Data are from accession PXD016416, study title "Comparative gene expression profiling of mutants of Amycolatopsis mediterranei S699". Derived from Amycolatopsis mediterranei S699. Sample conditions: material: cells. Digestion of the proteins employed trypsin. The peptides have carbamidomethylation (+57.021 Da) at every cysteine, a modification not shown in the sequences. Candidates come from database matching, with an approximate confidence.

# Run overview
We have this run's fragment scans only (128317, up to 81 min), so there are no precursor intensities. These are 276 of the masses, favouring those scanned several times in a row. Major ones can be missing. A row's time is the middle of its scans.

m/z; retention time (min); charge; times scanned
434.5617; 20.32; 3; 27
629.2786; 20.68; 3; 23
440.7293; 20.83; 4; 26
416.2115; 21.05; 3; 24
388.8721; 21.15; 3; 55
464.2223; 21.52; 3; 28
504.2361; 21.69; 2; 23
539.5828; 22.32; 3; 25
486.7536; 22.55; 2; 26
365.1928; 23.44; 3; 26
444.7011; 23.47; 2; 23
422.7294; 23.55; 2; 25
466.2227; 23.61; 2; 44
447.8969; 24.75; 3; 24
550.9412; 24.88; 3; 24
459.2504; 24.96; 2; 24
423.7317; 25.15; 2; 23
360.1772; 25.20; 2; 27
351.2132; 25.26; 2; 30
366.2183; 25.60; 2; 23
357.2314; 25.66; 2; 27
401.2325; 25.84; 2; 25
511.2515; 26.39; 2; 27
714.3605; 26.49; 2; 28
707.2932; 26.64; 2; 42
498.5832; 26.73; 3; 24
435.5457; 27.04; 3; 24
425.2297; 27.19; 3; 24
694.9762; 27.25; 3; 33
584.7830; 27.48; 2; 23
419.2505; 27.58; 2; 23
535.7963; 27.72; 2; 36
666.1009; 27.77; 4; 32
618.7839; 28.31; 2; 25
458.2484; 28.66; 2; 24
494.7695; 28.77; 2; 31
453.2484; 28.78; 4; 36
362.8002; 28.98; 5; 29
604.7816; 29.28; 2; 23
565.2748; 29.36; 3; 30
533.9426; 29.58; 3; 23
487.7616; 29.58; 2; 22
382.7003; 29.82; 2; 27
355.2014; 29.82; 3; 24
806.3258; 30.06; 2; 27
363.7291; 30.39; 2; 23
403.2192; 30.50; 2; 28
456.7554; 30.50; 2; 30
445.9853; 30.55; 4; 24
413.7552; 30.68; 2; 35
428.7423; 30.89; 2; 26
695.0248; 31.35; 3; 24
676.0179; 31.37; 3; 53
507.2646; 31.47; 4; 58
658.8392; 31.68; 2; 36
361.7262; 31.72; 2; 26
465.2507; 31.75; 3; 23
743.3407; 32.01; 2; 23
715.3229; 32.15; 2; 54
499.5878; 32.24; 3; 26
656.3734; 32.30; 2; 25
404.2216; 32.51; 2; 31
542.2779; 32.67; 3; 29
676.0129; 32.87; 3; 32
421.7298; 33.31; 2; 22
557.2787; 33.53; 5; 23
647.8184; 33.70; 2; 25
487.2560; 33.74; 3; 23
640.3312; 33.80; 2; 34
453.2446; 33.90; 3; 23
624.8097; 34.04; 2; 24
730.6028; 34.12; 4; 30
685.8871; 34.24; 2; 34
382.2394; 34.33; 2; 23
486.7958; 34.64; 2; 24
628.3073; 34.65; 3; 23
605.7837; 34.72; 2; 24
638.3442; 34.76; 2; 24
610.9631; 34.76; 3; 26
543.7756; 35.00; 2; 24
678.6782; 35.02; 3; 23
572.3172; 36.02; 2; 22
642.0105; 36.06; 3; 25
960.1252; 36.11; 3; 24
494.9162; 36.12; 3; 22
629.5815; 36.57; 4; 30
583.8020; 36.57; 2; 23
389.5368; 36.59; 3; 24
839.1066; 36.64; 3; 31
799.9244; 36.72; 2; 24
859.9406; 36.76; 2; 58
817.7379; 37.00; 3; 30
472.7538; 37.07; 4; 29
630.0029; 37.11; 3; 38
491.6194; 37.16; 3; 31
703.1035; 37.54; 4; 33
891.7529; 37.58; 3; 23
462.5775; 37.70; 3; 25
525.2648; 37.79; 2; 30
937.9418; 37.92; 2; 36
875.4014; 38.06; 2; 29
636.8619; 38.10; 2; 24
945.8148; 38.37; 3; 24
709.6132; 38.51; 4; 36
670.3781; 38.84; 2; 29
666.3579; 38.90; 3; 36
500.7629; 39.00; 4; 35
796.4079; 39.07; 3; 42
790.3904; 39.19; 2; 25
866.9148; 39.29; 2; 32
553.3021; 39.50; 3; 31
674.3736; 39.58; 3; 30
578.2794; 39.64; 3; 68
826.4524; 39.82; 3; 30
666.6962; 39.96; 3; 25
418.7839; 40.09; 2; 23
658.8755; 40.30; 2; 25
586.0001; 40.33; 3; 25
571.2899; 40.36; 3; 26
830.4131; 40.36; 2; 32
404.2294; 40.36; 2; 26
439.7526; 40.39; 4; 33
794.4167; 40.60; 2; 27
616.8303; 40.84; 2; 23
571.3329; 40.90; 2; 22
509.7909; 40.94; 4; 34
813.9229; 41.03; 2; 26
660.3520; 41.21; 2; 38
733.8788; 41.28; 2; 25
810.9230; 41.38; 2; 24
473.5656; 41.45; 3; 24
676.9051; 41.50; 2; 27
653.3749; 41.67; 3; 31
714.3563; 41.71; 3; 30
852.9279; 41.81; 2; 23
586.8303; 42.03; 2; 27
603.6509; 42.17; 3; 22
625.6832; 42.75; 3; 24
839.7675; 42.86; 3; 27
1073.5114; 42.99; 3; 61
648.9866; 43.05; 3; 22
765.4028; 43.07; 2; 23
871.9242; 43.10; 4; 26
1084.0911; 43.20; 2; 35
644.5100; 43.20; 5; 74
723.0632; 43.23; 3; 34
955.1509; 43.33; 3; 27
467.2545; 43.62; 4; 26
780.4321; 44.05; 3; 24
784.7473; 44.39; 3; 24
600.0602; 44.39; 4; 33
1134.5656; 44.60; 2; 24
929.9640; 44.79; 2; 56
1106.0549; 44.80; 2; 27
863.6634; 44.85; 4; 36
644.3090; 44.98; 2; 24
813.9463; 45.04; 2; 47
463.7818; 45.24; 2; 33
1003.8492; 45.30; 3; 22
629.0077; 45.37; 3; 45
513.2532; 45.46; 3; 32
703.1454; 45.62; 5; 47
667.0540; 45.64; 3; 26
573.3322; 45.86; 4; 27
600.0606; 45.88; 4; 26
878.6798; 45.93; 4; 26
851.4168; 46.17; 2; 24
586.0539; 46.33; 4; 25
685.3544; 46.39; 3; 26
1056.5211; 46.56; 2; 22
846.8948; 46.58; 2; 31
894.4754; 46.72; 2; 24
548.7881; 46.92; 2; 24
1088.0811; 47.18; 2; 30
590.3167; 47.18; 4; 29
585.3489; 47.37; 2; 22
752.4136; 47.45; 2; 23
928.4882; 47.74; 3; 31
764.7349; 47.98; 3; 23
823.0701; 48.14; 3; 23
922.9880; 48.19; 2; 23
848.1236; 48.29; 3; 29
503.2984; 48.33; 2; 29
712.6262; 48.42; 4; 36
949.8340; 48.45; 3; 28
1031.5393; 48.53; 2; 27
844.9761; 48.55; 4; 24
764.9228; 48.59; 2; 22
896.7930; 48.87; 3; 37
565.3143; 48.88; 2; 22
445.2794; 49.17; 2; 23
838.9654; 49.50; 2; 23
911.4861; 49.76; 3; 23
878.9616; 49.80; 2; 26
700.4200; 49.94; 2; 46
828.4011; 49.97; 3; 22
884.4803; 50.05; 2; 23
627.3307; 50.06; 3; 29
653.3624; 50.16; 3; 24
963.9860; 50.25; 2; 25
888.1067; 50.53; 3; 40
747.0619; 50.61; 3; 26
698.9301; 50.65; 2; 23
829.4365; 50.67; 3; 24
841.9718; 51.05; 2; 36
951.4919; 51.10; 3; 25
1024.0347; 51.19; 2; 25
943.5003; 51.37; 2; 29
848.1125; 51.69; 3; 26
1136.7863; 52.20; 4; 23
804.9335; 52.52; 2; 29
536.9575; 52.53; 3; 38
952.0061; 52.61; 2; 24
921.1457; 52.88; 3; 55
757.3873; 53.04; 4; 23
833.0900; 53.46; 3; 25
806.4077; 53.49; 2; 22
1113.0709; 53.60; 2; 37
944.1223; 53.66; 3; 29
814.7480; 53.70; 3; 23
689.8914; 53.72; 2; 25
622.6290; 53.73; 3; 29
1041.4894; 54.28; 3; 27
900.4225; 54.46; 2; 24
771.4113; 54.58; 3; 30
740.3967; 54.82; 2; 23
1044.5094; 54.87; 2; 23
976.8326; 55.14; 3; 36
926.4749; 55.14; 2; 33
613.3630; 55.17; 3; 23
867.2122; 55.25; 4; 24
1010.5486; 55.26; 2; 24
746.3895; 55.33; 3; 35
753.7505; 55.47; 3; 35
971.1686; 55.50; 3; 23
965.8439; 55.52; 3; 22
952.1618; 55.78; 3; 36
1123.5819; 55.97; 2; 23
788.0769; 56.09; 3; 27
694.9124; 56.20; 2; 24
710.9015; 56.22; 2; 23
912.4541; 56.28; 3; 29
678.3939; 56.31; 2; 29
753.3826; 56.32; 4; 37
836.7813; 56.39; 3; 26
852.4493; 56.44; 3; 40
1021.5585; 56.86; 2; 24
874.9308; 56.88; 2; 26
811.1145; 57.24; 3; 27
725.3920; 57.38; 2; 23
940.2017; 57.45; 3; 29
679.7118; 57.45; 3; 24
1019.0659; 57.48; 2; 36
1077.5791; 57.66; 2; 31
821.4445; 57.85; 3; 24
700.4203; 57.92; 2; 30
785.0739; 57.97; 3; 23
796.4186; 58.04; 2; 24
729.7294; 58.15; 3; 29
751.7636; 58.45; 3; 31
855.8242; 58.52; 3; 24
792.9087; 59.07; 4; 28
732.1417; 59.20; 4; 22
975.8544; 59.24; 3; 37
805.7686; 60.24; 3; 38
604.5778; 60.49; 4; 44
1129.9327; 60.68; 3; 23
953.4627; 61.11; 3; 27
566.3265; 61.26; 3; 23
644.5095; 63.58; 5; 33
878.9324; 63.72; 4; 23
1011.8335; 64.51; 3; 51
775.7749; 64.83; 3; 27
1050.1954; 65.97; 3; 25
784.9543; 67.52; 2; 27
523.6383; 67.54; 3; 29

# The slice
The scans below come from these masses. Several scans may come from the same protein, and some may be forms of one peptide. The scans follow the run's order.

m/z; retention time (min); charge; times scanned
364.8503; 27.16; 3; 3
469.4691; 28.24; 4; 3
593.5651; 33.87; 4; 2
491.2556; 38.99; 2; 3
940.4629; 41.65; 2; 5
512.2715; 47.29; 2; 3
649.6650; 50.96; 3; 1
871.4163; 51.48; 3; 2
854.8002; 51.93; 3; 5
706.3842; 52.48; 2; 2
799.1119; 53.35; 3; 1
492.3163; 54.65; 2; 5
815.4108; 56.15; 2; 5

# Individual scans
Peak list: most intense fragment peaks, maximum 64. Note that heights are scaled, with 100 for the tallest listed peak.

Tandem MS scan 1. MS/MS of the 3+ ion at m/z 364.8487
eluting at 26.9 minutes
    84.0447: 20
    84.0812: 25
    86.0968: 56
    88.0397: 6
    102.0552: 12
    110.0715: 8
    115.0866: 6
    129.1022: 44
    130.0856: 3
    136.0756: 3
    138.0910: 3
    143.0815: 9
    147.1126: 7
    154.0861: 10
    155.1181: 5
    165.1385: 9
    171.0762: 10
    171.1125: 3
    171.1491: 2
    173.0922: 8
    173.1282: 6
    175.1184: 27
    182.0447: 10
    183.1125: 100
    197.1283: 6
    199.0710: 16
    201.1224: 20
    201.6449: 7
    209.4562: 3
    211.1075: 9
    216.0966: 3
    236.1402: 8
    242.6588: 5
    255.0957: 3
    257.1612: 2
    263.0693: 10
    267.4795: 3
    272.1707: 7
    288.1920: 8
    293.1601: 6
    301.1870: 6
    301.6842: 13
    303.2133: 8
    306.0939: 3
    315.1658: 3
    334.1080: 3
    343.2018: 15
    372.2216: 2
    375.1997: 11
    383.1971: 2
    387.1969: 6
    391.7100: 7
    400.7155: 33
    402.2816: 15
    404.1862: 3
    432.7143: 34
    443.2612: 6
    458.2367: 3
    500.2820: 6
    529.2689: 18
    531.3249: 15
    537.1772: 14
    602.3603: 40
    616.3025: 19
Ranked matches:
  EVDM[+15.9949]AEVKR (prob. 0.99)
From: Thioredoxin (RAM_13540, A0A9R0NV65)
Fragment matches:
ion	m/z
y1	175.1184
y2	303.2133
y3	402.2816
y3(2+)	201.6449
y4	531.3249
y5	602.3603
y5(2+)	301.6842
y6(2+)	375.1997
y7(2+)	432.7143
y4-18(2+)	257.1612
y6-64(2+)	343.2018
y7-64(2+)	400.7155
b2-18	211.1075
a1	102.0552
a2	201.1224
int DM[+15.9949]A	334.1080
immonium E-18	84.0447
immonium K-17	84.0812
immonium D	88.0397

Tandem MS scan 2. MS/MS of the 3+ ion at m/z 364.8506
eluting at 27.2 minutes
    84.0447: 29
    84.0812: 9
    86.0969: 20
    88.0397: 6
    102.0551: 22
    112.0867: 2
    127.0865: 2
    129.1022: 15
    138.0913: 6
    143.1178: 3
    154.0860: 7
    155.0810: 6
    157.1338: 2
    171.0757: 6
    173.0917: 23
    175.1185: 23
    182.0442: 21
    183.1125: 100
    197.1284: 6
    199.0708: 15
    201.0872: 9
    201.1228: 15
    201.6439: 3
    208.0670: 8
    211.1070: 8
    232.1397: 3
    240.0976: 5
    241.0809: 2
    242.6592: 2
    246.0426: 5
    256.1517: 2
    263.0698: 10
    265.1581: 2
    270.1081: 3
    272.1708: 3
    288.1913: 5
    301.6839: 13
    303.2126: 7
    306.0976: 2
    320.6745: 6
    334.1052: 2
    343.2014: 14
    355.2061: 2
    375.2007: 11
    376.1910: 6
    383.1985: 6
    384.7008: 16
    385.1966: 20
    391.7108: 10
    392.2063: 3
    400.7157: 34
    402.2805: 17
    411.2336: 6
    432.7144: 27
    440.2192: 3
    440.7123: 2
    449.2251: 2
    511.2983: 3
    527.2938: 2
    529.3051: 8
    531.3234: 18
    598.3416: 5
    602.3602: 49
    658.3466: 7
The same precursor as scan 1 and at about the same time. Shared peaks include scan 1's y2, y3, y3(2+), y4, y5, y5(2+), y6(2+) and y7(2+).
Ranked matches:
  EVDM[+15.9949]AEVKR (prob. 0.99)
From: Thioredoxin (RAM_13540, A0A9R0NV65)
Fragment matches:
ion	m/z
y1	175.1185
y2	303.2126
y3	402.2805
y3(2+)	201.6439
y4	531.3234
y5	602.3602
y5(2+)	301.6839
y6(2+)	375.2007
y7(2+)	432.7144
y6-64(2+)	343.2014
y7-64(2+)	400.7157
b2-18	211.1070
a1	102.0551
a2	201.1228
int DM[+15.9949]A	334.1052
immonium E-18	84.0447
immonium K-17	84.0812
immonium D	88.0397
immonium R-17	112.0867

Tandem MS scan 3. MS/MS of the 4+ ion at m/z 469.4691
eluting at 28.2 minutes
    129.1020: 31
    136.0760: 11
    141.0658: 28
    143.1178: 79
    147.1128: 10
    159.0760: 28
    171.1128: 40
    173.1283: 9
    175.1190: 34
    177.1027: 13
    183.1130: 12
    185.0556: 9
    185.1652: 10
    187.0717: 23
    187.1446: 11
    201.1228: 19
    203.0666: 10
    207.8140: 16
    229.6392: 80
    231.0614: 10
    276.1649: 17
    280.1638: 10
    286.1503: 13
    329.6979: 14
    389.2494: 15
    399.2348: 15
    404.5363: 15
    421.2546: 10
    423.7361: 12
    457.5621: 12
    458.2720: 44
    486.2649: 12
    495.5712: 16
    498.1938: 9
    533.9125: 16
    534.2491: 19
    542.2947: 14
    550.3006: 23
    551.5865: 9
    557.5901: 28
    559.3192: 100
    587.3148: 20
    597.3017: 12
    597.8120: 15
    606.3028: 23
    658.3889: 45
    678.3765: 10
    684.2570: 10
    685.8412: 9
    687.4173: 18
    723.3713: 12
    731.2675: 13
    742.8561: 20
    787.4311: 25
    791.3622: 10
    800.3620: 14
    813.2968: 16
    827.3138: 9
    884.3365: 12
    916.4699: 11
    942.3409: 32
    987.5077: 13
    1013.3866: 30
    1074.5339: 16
Ranked matches: unassigned

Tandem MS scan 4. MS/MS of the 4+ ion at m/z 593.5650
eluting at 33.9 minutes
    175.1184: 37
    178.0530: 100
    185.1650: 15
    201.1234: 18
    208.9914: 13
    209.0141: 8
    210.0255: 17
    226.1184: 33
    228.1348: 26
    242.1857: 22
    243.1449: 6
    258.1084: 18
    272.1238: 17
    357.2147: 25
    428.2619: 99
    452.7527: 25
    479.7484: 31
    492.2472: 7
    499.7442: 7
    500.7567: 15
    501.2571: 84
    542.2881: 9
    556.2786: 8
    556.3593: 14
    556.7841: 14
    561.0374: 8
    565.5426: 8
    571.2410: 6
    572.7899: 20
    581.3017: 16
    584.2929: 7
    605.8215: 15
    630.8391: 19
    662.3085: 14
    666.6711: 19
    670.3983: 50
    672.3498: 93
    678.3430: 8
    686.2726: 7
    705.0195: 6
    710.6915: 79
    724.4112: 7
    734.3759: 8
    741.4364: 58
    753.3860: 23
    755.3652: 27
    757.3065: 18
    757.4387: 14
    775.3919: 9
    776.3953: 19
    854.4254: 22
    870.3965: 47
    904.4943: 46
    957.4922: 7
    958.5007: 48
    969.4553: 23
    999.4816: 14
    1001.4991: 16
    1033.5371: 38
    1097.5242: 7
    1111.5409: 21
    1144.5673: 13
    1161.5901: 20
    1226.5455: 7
Ranked matches:
  LKDPDRSDAIVQEYANKPGVR (prob. 0.99)
From: Cell division protein FtsX (RAM_06355, A0A9R0U6N7)
Fragment matches:
ion	m/z
y1	175.1184
y4	428.2619
y5	556.3593
y6	670.3983
y7	741.4364
y8	904.4943
y8(2+)	452.7527
y9	1033.5371
y10	1161.5901
y10(2+)	581.3017
y11(2+)	630.8391
y18(3+)	672.3498
y19(3+)	710.6915
y20(3+)	753.3860
b2	242.1857
b3	357.2147
b9(2+)	499.7442
b11(2+)	605.8215
b13(2+)	734.3759
y7-17	724.4112
y10-17	1144.5673
y10-17(2+)	572.7899
int VQ	228.1348
int NK	243.1449
int QE	258.1084

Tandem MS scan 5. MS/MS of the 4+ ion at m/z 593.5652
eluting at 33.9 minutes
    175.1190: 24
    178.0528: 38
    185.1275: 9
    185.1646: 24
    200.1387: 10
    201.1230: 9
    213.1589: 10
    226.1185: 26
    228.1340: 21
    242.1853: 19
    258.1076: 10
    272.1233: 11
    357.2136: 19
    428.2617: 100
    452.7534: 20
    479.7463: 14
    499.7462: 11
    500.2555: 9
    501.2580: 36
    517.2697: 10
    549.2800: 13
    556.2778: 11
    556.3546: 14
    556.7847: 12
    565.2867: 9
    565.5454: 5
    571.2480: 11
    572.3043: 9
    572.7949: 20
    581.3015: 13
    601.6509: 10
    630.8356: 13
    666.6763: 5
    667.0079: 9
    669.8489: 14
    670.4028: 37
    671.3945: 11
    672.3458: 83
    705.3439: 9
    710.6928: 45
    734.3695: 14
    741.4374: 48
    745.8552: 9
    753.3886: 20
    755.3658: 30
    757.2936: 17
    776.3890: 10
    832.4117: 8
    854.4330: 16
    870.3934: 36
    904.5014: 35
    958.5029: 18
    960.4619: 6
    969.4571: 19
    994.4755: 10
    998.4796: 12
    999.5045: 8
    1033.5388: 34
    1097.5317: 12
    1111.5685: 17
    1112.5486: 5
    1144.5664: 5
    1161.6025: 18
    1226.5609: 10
Same precursor as scan 4 and at about the same time. Shared peaks include that scan's y8(2+), y9, y10, y10(2+), y11(2+), y18(3+), y19(3+) and y20(3+).
Ranked matches:
  LKDPDRSDAIVQEYANKPGVR (prob. 0.99)
From: Cell division protein FtsX (RAM_06355, A0A9R0U6N7)
Fragment matches:
ion	m/z
y1	175.1190
y4	428.2617
y5	556.3546
y6	670.4028
y7	741.4374
y8	904.5014
y8(2+)	452.7534
y9	1033.5388
y9(2+)	517.2697
y10	1161.6025
y10(2+)	581.3015
y11(2+)	630.8356
y16(3+)	601.6509
y18(3+)	672.3458
y19(3+)	710.6928
y20(3+)	753.3886
b2	242.1853
b3	357.2136
b9	998.4796
b9(2+)	499.7462
b10	1111.5685
b12(2+)	669.8489
b13(2+)	734.3695
y10-17	1144.5664
y10-18(2+)	572.3043
y10-17(2+)	572.7949
y18-17(2+)	999.5045
int AI	185.1275
int IV-28	185.1646
int VQ-28	200.1387
int IV	213.1589
int VQ	228.1340
int QE	258.1076
int PDRSD	571.2480

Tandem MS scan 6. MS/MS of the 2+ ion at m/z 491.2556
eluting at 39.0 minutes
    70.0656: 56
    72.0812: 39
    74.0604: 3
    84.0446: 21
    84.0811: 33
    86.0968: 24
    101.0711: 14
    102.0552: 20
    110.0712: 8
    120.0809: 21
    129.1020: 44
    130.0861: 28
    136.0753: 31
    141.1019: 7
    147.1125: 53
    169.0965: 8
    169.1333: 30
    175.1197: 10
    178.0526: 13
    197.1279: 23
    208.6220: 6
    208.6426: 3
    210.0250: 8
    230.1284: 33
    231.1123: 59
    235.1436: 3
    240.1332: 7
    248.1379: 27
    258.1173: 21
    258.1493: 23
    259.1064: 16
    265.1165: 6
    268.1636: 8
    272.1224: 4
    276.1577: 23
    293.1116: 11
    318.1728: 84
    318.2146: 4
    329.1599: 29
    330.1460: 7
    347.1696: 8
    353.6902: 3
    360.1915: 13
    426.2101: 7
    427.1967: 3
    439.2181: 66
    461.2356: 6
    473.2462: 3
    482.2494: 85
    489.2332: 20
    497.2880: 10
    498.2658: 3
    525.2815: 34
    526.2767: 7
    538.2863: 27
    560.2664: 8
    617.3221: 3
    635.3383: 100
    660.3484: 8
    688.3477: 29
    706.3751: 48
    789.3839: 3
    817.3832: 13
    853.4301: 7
Ranked matches:
  QFAPVYEK (prob. 0.99)
From: Thioredoxin (RAM_13540, A0A9R0NV65)
Fragment matches:
ion	m/z
y1	147.1125
y2	276.1577
y3	439.2181
y4	538.2863
y5	635.3383
y5(2+)	318.1728
y6	706.3751
y6(2+)	353.6902
b3	347.1696
y1-18	129.1020
y1-17	130.0861
y5-18	617.3221
b2-17	259.1064
b3-18	329.1599
b3-17	330.1460
b4-18	426.2101
b4-17	427.1967
b5-18	525.2815
b6-18	688.3477
b7-18	817.3832
a1	101.0711
a2	248.1379
precursor-18(2+)	482.2494
int AP-28	141.1019
int AP	169.0965
int PV-28	169.1333
int PV	197.1279
int YE-28	265.1165
int APV	268.1636
int YE	293.1116
int PVY	360.1915
int PVYE	489.2332
immonium P	70.0656
immonium V	72.0812
immonium E-18	84.0446
immonium K-17	84.0811
immonium E	102.0552
immonium F	120.0809
immonium Y	136.0753

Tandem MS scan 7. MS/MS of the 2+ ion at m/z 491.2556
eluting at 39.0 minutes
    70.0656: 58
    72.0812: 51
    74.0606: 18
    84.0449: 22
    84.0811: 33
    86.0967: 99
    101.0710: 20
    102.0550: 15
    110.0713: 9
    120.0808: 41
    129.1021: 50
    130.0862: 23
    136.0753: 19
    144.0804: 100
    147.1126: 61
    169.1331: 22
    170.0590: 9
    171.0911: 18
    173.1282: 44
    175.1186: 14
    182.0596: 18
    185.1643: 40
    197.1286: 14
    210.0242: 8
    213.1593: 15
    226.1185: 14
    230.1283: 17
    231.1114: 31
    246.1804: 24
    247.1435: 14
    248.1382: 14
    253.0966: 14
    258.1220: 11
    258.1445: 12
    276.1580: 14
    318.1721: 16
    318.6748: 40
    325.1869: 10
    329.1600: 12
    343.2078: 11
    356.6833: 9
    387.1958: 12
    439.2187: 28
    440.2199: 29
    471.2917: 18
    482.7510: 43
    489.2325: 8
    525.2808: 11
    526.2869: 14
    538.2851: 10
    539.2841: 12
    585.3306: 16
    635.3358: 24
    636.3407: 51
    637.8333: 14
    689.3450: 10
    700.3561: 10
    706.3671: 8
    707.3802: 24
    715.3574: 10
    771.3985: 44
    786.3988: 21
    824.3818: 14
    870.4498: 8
The same precursor as scan 6 and at about the same time. Recurring here: that scan's y1, y2, y3, y4, y5 and y5(2+).
Ranked matches:
  QFAPVYEK (prob. 0.99)
From: Thioredoxin (RAM_13540, A0A9R0NV65)
Fragment matches:
ion	m/z
y1	147.1126
y2	276.1580
y3	439.2187
y4	538.2851
y5	635.3358
y5(2+)	318.1721
b6	706.3671
y1-18	129.1021
y1-17	130.0862
y2-18	258.1445
y6-17	689.3450
b2-18	258.1220
b3-18	329.1600
b5-18	525.2808
a1	101.0710
a2	248.1382
precursor-17(2+)	482.7510
int PVYE	489.2325
immonium P	70.0656
immonium V	72.0812
immonium E-18	84.0449
immonium K-17	84.0811
immonium E	102.0550
immonium F	120.0808
immonium Y	136.0753

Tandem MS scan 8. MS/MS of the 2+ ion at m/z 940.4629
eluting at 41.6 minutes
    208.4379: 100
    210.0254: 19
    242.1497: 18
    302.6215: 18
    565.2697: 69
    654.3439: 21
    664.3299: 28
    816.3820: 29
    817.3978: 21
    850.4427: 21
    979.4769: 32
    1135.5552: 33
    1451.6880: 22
Ranked matches:
  TSLQSNNGVESVVFENR (prob. 0.90)
From: Cell division protein FtsX (RAM_06355, A0A9R0U6N7)
Fragment matches:
ion	m/z
y4	565.2697
y5	664.3299
y7	850.4427
y8	979.4769
y10	1135.5552
int LQ	242.1497

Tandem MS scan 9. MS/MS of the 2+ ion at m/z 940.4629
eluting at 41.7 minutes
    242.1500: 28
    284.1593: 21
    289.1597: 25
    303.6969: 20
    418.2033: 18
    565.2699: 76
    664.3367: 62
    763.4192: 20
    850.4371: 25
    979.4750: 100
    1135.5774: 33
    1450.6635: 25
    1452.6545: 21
Same precursor as scan 8 and at about the same time. Shared peaks include scan 8's y4, y5, y7, y8 and y10.
Ranked matches:
  TSLQSNNGVESVVFENR (prob. 0.99)
From: Cell division protein FtsX (RAM_06355, A0A9R0U6N7)
Fragment matches:
ion	m/z
y2	289.1597
y3	418.2033
y4	565.2699
y5	664.3367
y7	850.4371
y8	979.4750
y10	1135.5774
y13	1450.6635
b3-18	284.1593
int LQ	242.1500

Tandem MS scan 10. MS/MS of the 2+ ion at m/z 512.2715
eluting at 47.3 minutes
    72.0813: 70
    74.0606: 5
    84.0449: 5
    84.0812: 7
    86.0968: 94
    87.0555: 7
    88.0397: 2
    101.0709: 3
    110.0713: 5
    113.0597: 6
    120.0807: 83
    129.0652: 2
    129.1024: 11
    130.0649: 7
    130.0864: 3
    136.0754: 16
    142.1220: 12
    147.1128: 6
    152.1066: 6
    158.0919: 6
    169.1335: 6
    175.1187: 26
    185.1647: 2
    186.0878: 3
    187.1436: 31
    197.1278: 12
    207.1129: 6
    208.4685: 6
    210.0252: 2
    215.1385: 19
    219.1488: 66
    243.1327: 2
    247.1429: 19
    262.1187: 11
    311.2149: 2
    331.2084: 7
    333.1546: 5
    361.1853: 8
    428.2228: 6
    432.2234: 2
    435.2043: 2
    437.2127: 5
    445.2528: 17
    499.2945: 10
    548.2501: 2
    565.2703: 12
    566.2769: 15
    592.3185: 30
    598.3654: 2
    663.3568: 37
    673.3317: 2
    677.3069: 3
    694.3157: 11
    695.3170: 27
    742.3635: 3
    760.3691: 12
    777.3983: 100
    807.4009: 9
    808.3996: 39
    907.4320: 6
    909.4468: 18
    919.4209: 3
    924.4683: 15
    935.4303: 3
Ranked matches:
  VFNAFNGVR (prob. 0.99)
From: Cell division protein FtsX (RAM_06355, A0A9R0U6N7)
Fragment matches:
ion	m/z
y1	175.1187
y3	331.2084
y4	445.2528
y5	592.3185
y6	663.3568
y7	777.3983
y8	924.4683
b2	247.1429
b3	361.1853
b4	432.2234
y1-17	158.0919
y4-17	428.2228
y7-17	760.3691
y8-17	907.4320
a2	219.1488
int NA	186.0878
int FN	262.1187
int FNA	333.1546
immonium V	72.0813
immonium N	87.0555
immonium F	120.0807
Probably co-isolated: LTLEQFDR, charge 2, m/z 511.27; its peaks: b2 215.1385, y3 437.2127, y4 565.2703, y5 694.3157, y6 807.4009

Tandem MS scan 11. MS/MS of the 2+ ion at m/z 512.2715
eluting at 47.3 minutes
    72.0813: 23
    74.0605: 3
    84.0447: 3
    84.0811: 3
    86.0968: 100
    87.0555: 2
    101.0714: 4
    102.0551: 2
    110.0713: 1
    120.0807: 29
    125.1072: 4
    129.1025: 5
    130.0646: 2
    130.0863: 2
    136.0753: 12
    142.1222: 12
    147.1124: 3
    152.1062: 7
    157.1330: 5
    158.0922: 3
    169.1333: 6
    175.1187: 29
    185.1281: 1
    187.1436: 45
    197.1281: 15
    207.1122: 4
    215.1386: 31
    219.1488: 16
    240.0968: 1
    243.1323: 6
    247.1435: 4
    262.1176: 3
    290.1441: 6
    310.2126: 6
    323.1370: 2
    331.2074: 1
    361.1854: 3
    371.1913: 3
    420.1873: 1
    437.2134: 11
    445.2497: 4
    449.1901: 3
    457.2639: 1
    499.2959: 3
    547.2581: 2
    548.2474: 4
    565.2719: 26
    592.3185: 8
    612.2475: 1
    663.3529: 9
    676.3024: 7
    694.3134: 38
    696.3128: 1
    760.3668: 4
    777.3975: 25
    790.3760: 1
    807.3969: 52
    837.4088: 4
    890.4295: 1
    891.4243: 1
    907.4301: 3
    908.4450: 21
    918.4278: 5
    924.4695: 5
The same precursor as scan 10 and at about the same time. Recurring here: scan 10's b3, y1, y3, y4, y5, y6, y7 and y8.
Ranked matches:
  VFNAFNGVR (prob. 0.99)
From: Cell division protein FtsX (RAM_06355, A0A9R0U6N7)
Fragment matches:
ion	m/z
y1	175.1187
y3	331.2074
y4	445.2497
y5	592.3185
y6	663.3529
y7	777.3975
y8	924.4695
b2	247.1435
b3	361.1854
y1-17	158.0922
y7-17	760.3668
b6-17	676.3024
a2	219.1488
immonium V	72.0813
immonium N	87.0555
immonium F	120.0807
Probably co-isolated: LTLEQFDR, charge 2, m/z 511.27; its peaks: b2 215.1386, y2 290.1441, y3 437.2134, b4 457.2639, y4 565.2719, y5 694.3134, y6 807.3969, y7 908.4450

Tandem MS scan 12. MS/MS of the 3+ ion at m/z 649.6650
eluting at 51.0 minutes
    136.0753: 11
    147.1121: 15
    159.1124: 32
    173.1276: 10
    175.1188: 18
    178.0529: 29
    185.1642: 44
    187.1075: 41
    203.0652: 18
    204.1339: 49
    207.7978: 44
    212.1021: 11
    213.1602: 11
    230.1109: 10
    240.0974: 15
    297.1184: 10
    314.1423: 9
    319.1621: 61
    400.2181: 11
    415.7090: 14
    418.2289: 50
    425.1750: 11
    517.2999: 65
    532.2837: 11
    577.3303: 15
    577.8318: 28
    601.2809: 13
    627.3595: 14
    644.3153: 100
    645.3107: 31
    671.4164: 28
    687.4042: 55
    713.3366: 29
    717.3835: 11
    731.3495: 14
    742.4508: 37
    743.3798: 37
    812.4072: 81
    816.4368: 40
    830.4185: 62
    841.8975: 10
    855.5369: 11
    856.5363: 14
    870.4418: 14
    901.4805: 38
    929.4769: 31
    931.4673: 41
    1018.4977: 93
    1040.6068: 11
Ranked matches: unidentified

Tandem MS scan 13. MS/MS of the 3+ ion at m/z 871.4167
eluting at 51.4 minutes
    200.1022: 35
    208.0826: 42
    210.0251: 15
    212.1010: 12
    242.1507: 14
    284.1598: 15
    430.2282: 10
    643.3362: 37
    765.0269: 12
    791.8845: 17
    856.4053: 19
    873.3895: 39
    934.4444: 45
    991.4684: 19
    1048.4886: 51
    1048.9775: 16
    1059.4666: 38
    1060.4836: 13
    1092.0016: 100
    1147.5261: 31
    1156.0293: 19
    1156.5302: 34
Ranked matches:
  TSLQSNNGVESVVFENRDQAFDR (prob. 0.90)
From: Cell division protein FtsX (RAM_06355, A0A9R0U6N7)
Fragment matches:
ion	m/z
y13(2+)	791.8845
y14(2+)	856.4053
y16(2+)	934.4444
y17(2+)	991.4684
y18(2+)	1048.4886
y19(2+)	1092.0016
y20(2+)	1156.0293
b4	430.2282
y20-17(2+)	1147.5261
b3-18	284.1598
int QA	200.1022
int LQ	242.1507
y20(2+)+i	1156.5302

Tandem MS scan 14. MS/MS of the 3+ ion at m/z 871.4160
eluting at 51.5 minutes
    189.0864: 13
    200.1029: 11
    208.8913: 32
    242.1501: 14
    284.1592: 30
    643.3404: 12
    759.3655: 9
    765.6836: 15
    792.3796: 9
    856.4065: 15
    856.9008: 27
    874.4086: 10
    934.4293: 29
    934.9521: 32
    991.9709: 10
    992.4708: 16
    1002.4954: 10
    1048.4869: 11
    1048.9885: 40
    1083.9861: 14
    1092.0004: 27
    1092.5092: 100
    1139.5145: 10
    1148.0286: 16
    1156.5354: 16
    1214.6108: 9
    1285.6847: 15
Same precursor as scan 13 and at about the same time. Recurring here: that scan's y14(2+), y18(2+) and y19(2+).
Ranked matches:
  TSLQSNNGVESVVFENRDQAFDR (prob. 0.60)
From: Cell division protein FtsX (RAM_06355, A0A9R0U6N7), if the peptide is right
Fragment matches:
ion	m/z
y14(2+)	856.4065
y18(2+)	1048.4869
y19(2+)	1092.0004
b2	189.0864
b3-18	284.1592
y14(2+)+i	856.9008

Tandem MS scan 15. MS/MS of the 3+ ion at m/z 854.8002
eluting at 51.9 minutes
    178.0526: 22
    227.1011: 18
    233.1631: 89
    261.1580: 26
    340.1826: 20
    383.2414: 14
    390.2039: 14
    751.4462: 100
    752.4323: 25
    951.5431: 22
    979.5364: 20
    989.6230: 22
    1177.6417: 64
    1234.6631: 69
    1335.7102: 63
Ranked matches:
  IFESQPELVALTGPESLPASLHVK (prob. 0.90)
From: Cell division protein FtsX (RAM_06355, A0A9R0U6N7)
Fragment matches:
ion	m/z
y3	383.2414
y7	751.4462
y9	951.5431
y11	1177.6417
y12	1234.6631
y13	1335.7102
y19(2+)	979.5364
b2	261.1580
b3	390.2039
a2	233.1631
int PE	227.1011
int PEL	340.1826

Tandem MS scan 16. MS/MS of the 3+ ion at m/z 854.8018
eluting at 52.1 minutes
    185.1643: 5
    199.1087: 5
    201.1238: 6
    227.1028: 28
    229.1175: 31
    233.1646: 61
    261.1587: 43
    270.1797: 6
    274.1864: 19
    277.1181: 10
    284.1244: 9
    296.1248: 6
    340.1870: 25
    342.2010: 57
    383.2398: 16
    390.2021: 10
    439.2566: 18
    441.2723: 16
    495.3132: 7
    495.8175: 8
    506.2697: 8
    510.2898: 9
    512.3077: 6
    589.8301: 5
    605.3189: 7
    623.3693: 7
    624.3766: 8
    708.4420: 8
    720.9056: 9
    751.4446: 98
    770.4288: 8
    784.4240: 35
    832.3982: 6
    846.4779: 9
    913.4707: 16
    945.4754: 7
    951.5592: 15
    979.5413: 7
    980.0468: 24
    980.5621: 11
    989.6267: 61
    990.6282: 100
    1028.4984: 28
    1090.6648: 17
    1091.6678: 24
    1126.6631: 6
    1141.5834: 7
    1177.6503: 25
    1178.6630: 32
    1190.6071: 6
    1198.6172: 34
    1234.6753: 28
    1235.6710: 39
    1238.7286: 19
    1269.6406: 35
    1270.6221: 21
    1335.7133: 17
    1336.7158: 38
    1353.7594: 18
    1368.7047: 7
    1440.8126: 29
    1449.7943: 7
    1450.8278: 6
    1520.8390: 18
Same precursor as scan 15 and at about the same time. Shared peaks include that scan's b3, y3, y7, y9, y11, y12, y13 and y19(2+).
Ranked matches:
  IFESQPELVALTGPESLPASLHVK (prob. 0.90)
From: Cell division protein FtsX (RAM_06355, A0A9R0U6N7)
Fragment matches:
ion	m/z
y3	383.2398
y7	751.4446
y9	951.5592
y11	1177.6503
y12	1234.6753
y13	1335.7133
y19(2+)	979.5413
b2	261.1587
b3	390.2021
b13-17	1368.7047
a2	233.1646
int GPE	284.1244
int PEL	340.1870
int ELV	342.2010
int PELV	439.2566
int PASLH	506.2697
int PELVA	510.2898
y11+i	1178.6630
y12+i	1235.6710

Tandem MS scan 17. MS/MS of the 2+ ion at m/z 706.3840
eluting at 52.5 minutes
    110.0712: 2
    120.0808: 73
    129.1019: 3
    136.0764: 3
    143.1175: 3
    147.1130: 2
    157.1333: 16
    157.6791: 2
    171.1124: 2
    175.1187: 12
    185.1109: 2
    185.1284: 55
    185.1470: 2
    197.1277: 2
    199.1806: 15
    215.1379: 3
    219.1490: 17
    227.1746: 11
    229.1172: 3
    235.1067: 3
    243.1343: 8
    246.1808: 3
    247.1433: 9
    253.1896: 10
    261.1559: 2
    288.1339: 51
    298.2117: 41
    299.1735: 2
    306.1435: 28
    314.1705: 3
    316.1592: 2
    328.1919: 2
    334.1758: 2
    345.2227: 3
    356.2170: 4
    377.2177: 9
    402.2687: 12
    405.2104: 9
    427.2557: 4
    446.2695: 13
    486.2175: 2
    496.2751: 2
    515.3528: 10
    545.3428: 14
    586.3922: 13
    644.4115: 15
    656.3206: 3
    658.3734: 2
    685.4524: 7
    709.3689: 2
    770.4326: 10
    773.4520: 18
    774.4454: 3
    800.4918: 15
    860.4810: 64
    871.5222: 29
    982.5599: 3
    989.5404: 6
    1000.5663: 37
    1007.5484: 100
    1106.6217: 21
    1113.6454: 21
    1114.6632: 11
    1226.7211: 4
Ranked matches:
  ASFVFSEVVTGLR (prob. 0.99)
From: Cell division protein FtsX (RAM_06355, A0A9R0U6N7)
Fragment matches:
ion	m/z
y1	175.1187
y3	345.2227
y4	446.2695
y5	545.3428
y6	644.4115
y7	773.4520
y8	860.4810
y9	1007.5484
y10	1106.6217
b3	306.1435
b4	405.2104
y3-17	328.1919
y9-18	989.5404
b3-18	288.1339
a4	377.2177
int GL-28	143.1175
int GL	171.1124
int FV-28	219.1490
int EV	229.1172
int SF	235.1067
int FV	247.1433
int SFV	334.1758
immonium F	120.0808
Probably co-isolated: IALLEADVALGVVK, charge 2, m/z 705.93; its peaks: y1 147.1130, b2 185.1284, y2 246.1808, b3 298.2117, y4 402.2687, y5 515.3528, y6 586.3922, y9 871.5222, y10 1000.5663, y11 1113.6454

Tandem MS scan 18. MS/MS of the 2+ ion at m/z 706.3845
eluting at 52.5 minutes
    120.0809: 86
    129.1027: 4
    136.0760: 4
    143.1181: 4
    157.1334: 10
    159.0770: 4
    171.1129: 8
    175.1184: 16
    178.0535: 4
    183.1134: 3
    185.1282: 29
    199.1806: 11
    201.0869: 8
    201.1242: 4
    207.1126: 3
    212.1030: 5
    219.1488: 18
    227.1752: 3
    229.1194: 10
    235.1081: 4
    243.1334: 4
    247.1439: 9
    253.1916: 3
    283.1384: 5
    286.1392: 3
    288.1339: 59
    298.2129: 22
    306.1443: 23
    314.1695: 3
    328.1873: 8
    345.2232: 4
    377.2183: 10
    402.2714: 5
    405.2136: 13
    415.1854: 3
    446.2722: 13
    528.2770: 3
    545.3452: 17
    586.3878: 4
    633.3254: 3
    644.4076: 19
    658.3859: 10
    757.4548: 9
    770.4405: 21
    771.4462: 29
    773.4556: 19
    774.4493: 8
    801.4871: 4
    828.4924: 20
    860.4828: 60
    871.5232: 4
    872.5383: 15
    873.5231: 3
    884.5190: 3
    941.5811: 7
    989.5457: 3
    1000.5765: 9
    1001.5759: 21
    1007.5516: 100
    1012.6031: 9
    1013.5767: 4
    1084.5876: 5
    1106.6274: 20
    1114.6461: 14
The same precursor as scan 17 and at about the same time. The peaks in common include that scan's y3, y4, y5, y6, y7, y8, y9 and y10.
Ranked matches:
  ASFVFSEVVTGLR (prob. 0.99)
From: Cell division protein FtsX (RAM_06355, A0A9R0U6N7)
Fragment matches:
ion	m/z
y1	175.1184
y3	345.2232
y4	446.2722
y5	545.3452
y6	644.4076
y7	773.4556
y8	860.4828
y9	1007.5516
y10	1106.6274
b2	159.0770
b3	306.1443
b4	405.2136
y9-18	989.5457
b3-18	288.1339
a4	377.2183
int GL-28	143.1181
int GL	171.1129
int VT-18	183.1134
int VT	201.1242
int SF-28	207.1126
int FV-28	219.1488
int EV	229.1194
int SF	235.1081
int FV	247.1439
int EVV	328.1873
immonium F	120.0809
Probably co-isolated: IALLEADVALGVVK, charge 2, m/z 705.93; its peaks: b2 185.1282, b3 298.2129, y4 402.2714, y6 586.3878, y9 871.5232

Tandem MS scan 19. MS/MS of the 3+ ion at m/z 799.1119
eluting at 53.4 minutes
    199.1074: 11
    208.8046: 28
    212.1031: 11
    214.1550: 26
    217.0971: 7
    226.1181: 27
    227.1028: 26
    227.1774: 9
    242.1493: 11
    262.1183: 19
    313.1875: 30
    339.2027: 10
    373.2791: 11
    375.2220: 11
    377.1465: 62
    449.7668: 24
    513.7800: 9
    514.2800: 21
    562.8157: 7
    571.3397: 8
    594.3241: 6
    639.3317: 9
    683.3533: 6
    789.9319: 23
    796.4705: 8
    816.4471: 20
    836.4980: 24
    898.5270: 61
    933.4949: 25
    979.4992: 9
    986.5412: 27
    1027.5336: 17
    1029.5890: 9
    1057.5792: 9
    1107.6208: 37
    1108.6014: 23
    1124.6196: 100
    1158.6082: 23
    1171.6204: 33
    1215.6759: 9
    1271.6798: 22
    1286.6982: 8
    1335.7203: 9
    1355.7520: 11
Ranked matches:
  DKTLIYAQPGALPEPALEDLIK (prob. 0.90)
From: Thioredoxin (RAM_13540, A0A9R0NV65)
Fragment matches:
ion	m/z
y3	373.2791
y8	898.5270
y8(2+)	449.7668
y9(2+)	514.2800
y10	1124.6196
y10(2+)	562.8157
b5	571.3397
b8	933.4949
b11	1158.6082
b12	1271.6798
b2-18	226.1181
b2-17	227.1028
int PGAL	339.2027
int PALEDL	639.3317
Probably co-isolated: QIAINAGLEGGVVVEK, charge 2, m/z 798.95; its peaks: b2 242.1493, b3 313.1875, y3 375.2220, y8 816.4471, y10 986.5412, y11 1057.5792, y12 1171.6204, y14 1355.7520

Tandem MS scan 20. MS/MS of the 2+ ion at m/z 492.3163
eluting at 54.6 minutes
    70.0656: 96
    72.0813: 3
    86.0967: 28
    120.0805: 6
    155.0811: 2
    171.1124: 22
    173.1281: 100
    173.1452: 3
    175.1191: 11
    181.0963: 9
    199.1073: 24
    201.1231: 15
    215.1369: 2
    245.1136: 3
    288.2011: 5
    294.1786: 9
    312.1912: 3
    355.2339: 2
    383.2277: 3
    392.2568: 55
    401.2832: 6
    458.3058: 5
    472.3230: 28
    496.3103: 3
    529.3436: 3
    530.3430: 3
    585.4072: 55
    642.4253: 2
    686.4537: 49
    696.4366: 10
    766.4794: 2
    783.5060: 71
Ranked matches:
  SIPTLAIIR (prob. 0.99)
From: Thioredoxin (RAM_13540, A0A9R0NV65)
Fragment matches:
ion	m/z
y1	175.1191
y2	288.2011
y3	401.2832
y4	472.3230
y5	585.4072
y6	686.4537
y7	783.5060
y7(2+)	392.2568
b2	201.1231
y7-17	766.4794
a2	173.1281
int PT-28	171.1124
int PT-18	181.0963
int PT	199.1073
int TL	215.1369
int IPT-18	294.1786
int IPT	312.1912
int PTLA	383.2277
int PTLAI	496.3103
immonium P	70.0656
immonium L/I	86.0967

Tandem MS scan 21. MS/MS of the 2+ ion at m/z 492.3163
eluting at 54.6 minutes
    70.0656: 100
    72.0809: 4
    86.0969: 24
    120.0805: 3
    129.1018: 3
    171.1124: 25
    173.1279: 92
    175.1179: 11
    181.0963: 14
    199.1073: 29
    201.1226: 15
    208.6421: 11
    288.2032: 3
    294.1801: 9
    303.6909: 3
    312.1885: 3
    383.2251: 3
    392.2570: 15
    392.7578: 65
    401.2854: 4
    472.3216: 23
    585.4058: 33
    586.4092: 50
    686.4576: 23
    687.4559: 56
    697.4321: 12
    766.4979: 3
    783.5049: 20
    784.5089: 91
The same precursor as scan 20 and at about the same time. Shared peaks include scan 20's y1, y2, y3, y4, y5, y6, y7 and y7(2+).
Ranked matches:
  SIPTLAIIR (prob. 0.99)
From: Thioredoxin (RAM_13540, A0A9R0NV65)
Fragment matches:
ion	m/z
y1	175.1179
y2	288.2032
y3	401.2854
y4	472.3216
y5	585.4058
y6	686.4576
y7	783.5049
y7(2+)	392.2570
b2	201.1226
a2	173.1279
int PT-28	171.1124
int PT-18	181.0963
int PT	199.1073
int IPT-18	294.1801
int IPT	312.1885
int PTLA	383.2251
immonium P	70.0656
immonium L/I	86.0969

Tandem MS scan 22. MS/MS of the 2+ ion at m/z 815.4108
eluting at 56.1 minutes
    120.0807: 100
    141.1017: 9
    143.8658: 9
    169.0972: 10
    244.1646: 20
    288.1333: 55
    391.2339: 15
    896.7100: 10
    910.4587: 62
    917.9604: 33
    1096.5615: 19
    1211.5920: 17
Ranked matches:
  ASFLDSVFTGDVFPK (prob. 0.90)
From: Cell division protein FtsX (RAM_06355, A0A9R0U6N7)
Fragment matches:
ion	m/z
y2	244.1646
y3	391.2339
y8	910.4587
y10	1096.5615
y11	1211.5920
b3-18	288.1333
immonium F	120.0807

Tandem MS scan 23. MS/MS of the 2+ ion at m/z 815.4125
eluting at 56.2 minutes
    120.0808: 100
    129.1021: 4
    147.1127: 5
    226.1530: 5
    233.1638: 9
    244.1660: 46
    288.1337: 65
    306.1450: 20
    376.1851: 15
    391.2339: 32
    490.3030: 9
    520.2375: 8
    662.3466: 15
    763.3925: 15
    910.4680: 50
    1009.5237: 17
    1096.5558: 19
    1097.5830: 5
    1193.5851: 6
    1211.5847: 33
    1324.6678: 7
The same precursor as scan 22 and at about the same time. Recurring here: scan 22's y2, y3, y8, y10 and y11.
Ranked matches:
  ASFLDSVFTGDVFPK (prob. 0.99)
From: Cell division protein FtsX (RAM_06355, A0A9R0U6N7)
Fragment matches:
ion	m/z
y1	147.1127
y2	244.1660
y3	391.2339
y4	490.3030
y6	662.3466
y7	763.3925
y8	910.4680
y9	1009.5237
y10	1096.5558
y11	1211.5847
y12	1324.6678
b3	306.1450
y1-18	129.1021
y2-18	226.1530
y11-18	1193.5851
b3-18	288.1337
int FLD	376.1851
immonium F	120.0808

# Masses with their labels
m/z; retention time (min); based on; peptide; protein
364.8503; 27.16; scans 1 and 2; EVDM[+15.9949]AEVKR; Thioredoxin (A0A9R0NV65)
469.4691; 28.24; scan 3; unlabelled; -
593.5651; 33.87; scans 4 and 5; LKDPDRSDAIVQEYANKPGVR; Cell division protein FtsX (A0A9R0U6N7)
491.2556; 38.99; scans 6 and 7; QFAPVYEK; Thioredoxin (A0A9R0NV65)
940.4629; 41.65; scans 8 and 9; TSLQSNNGVESVVFENR; Cell division protein FtsX (A0A9R0U6N7)
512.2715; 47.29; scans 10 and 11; VFNAFNGVR; Cell division protein FtsX (A0A9R0U6N7)
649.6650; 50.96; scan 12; unlabelled; -
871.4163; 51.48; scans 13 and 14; TSLQSNNGVESVVFENRDQAFDR; Cell division protein FtsX (A0A9R0U6N7)
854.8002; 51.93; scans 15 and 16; IFESQPELVALTGPESLPASLHVK; Cell division protein FtsX (A0A9R0U6N7)
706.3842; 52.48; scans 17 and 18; ASFVFSEVVTGLR; Cell division protein FtsX (A0A9R0U6N7)
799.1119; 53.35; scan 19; DKTLIYAQPGALPEPALEDLIK; Thioredoxin (A0A9R0NV65)
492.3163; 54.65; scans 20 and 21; SIPTLAIIR; Thioredoxin (A0A9R0NV65)
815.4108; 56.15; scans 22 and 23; ASFLDSVFTGDVFPK; Cell division protein FtsX (A0A9R0U6N7)

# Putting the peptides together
- Scans 1, 2, 6, 7, 19, 20 and 21: 4 peptides of Thioredoxin (RAM_13540, A0A9R0NV65). These scans cover residues 35-42, 71-101 and 105-113 of its 123 residues.
- Scans 4, 5, 8, 9, 10, 11, 13, 15, 16, 17, 18, 22 and 23: 7 peptides of Cell division protein FtsX (RAM_06355, A0A9R0U6N7). These scans cover residues 3-15, 83-105, 109-153, 165-173 and 247-261 of its 297 residues. Scan 14 may belong here too.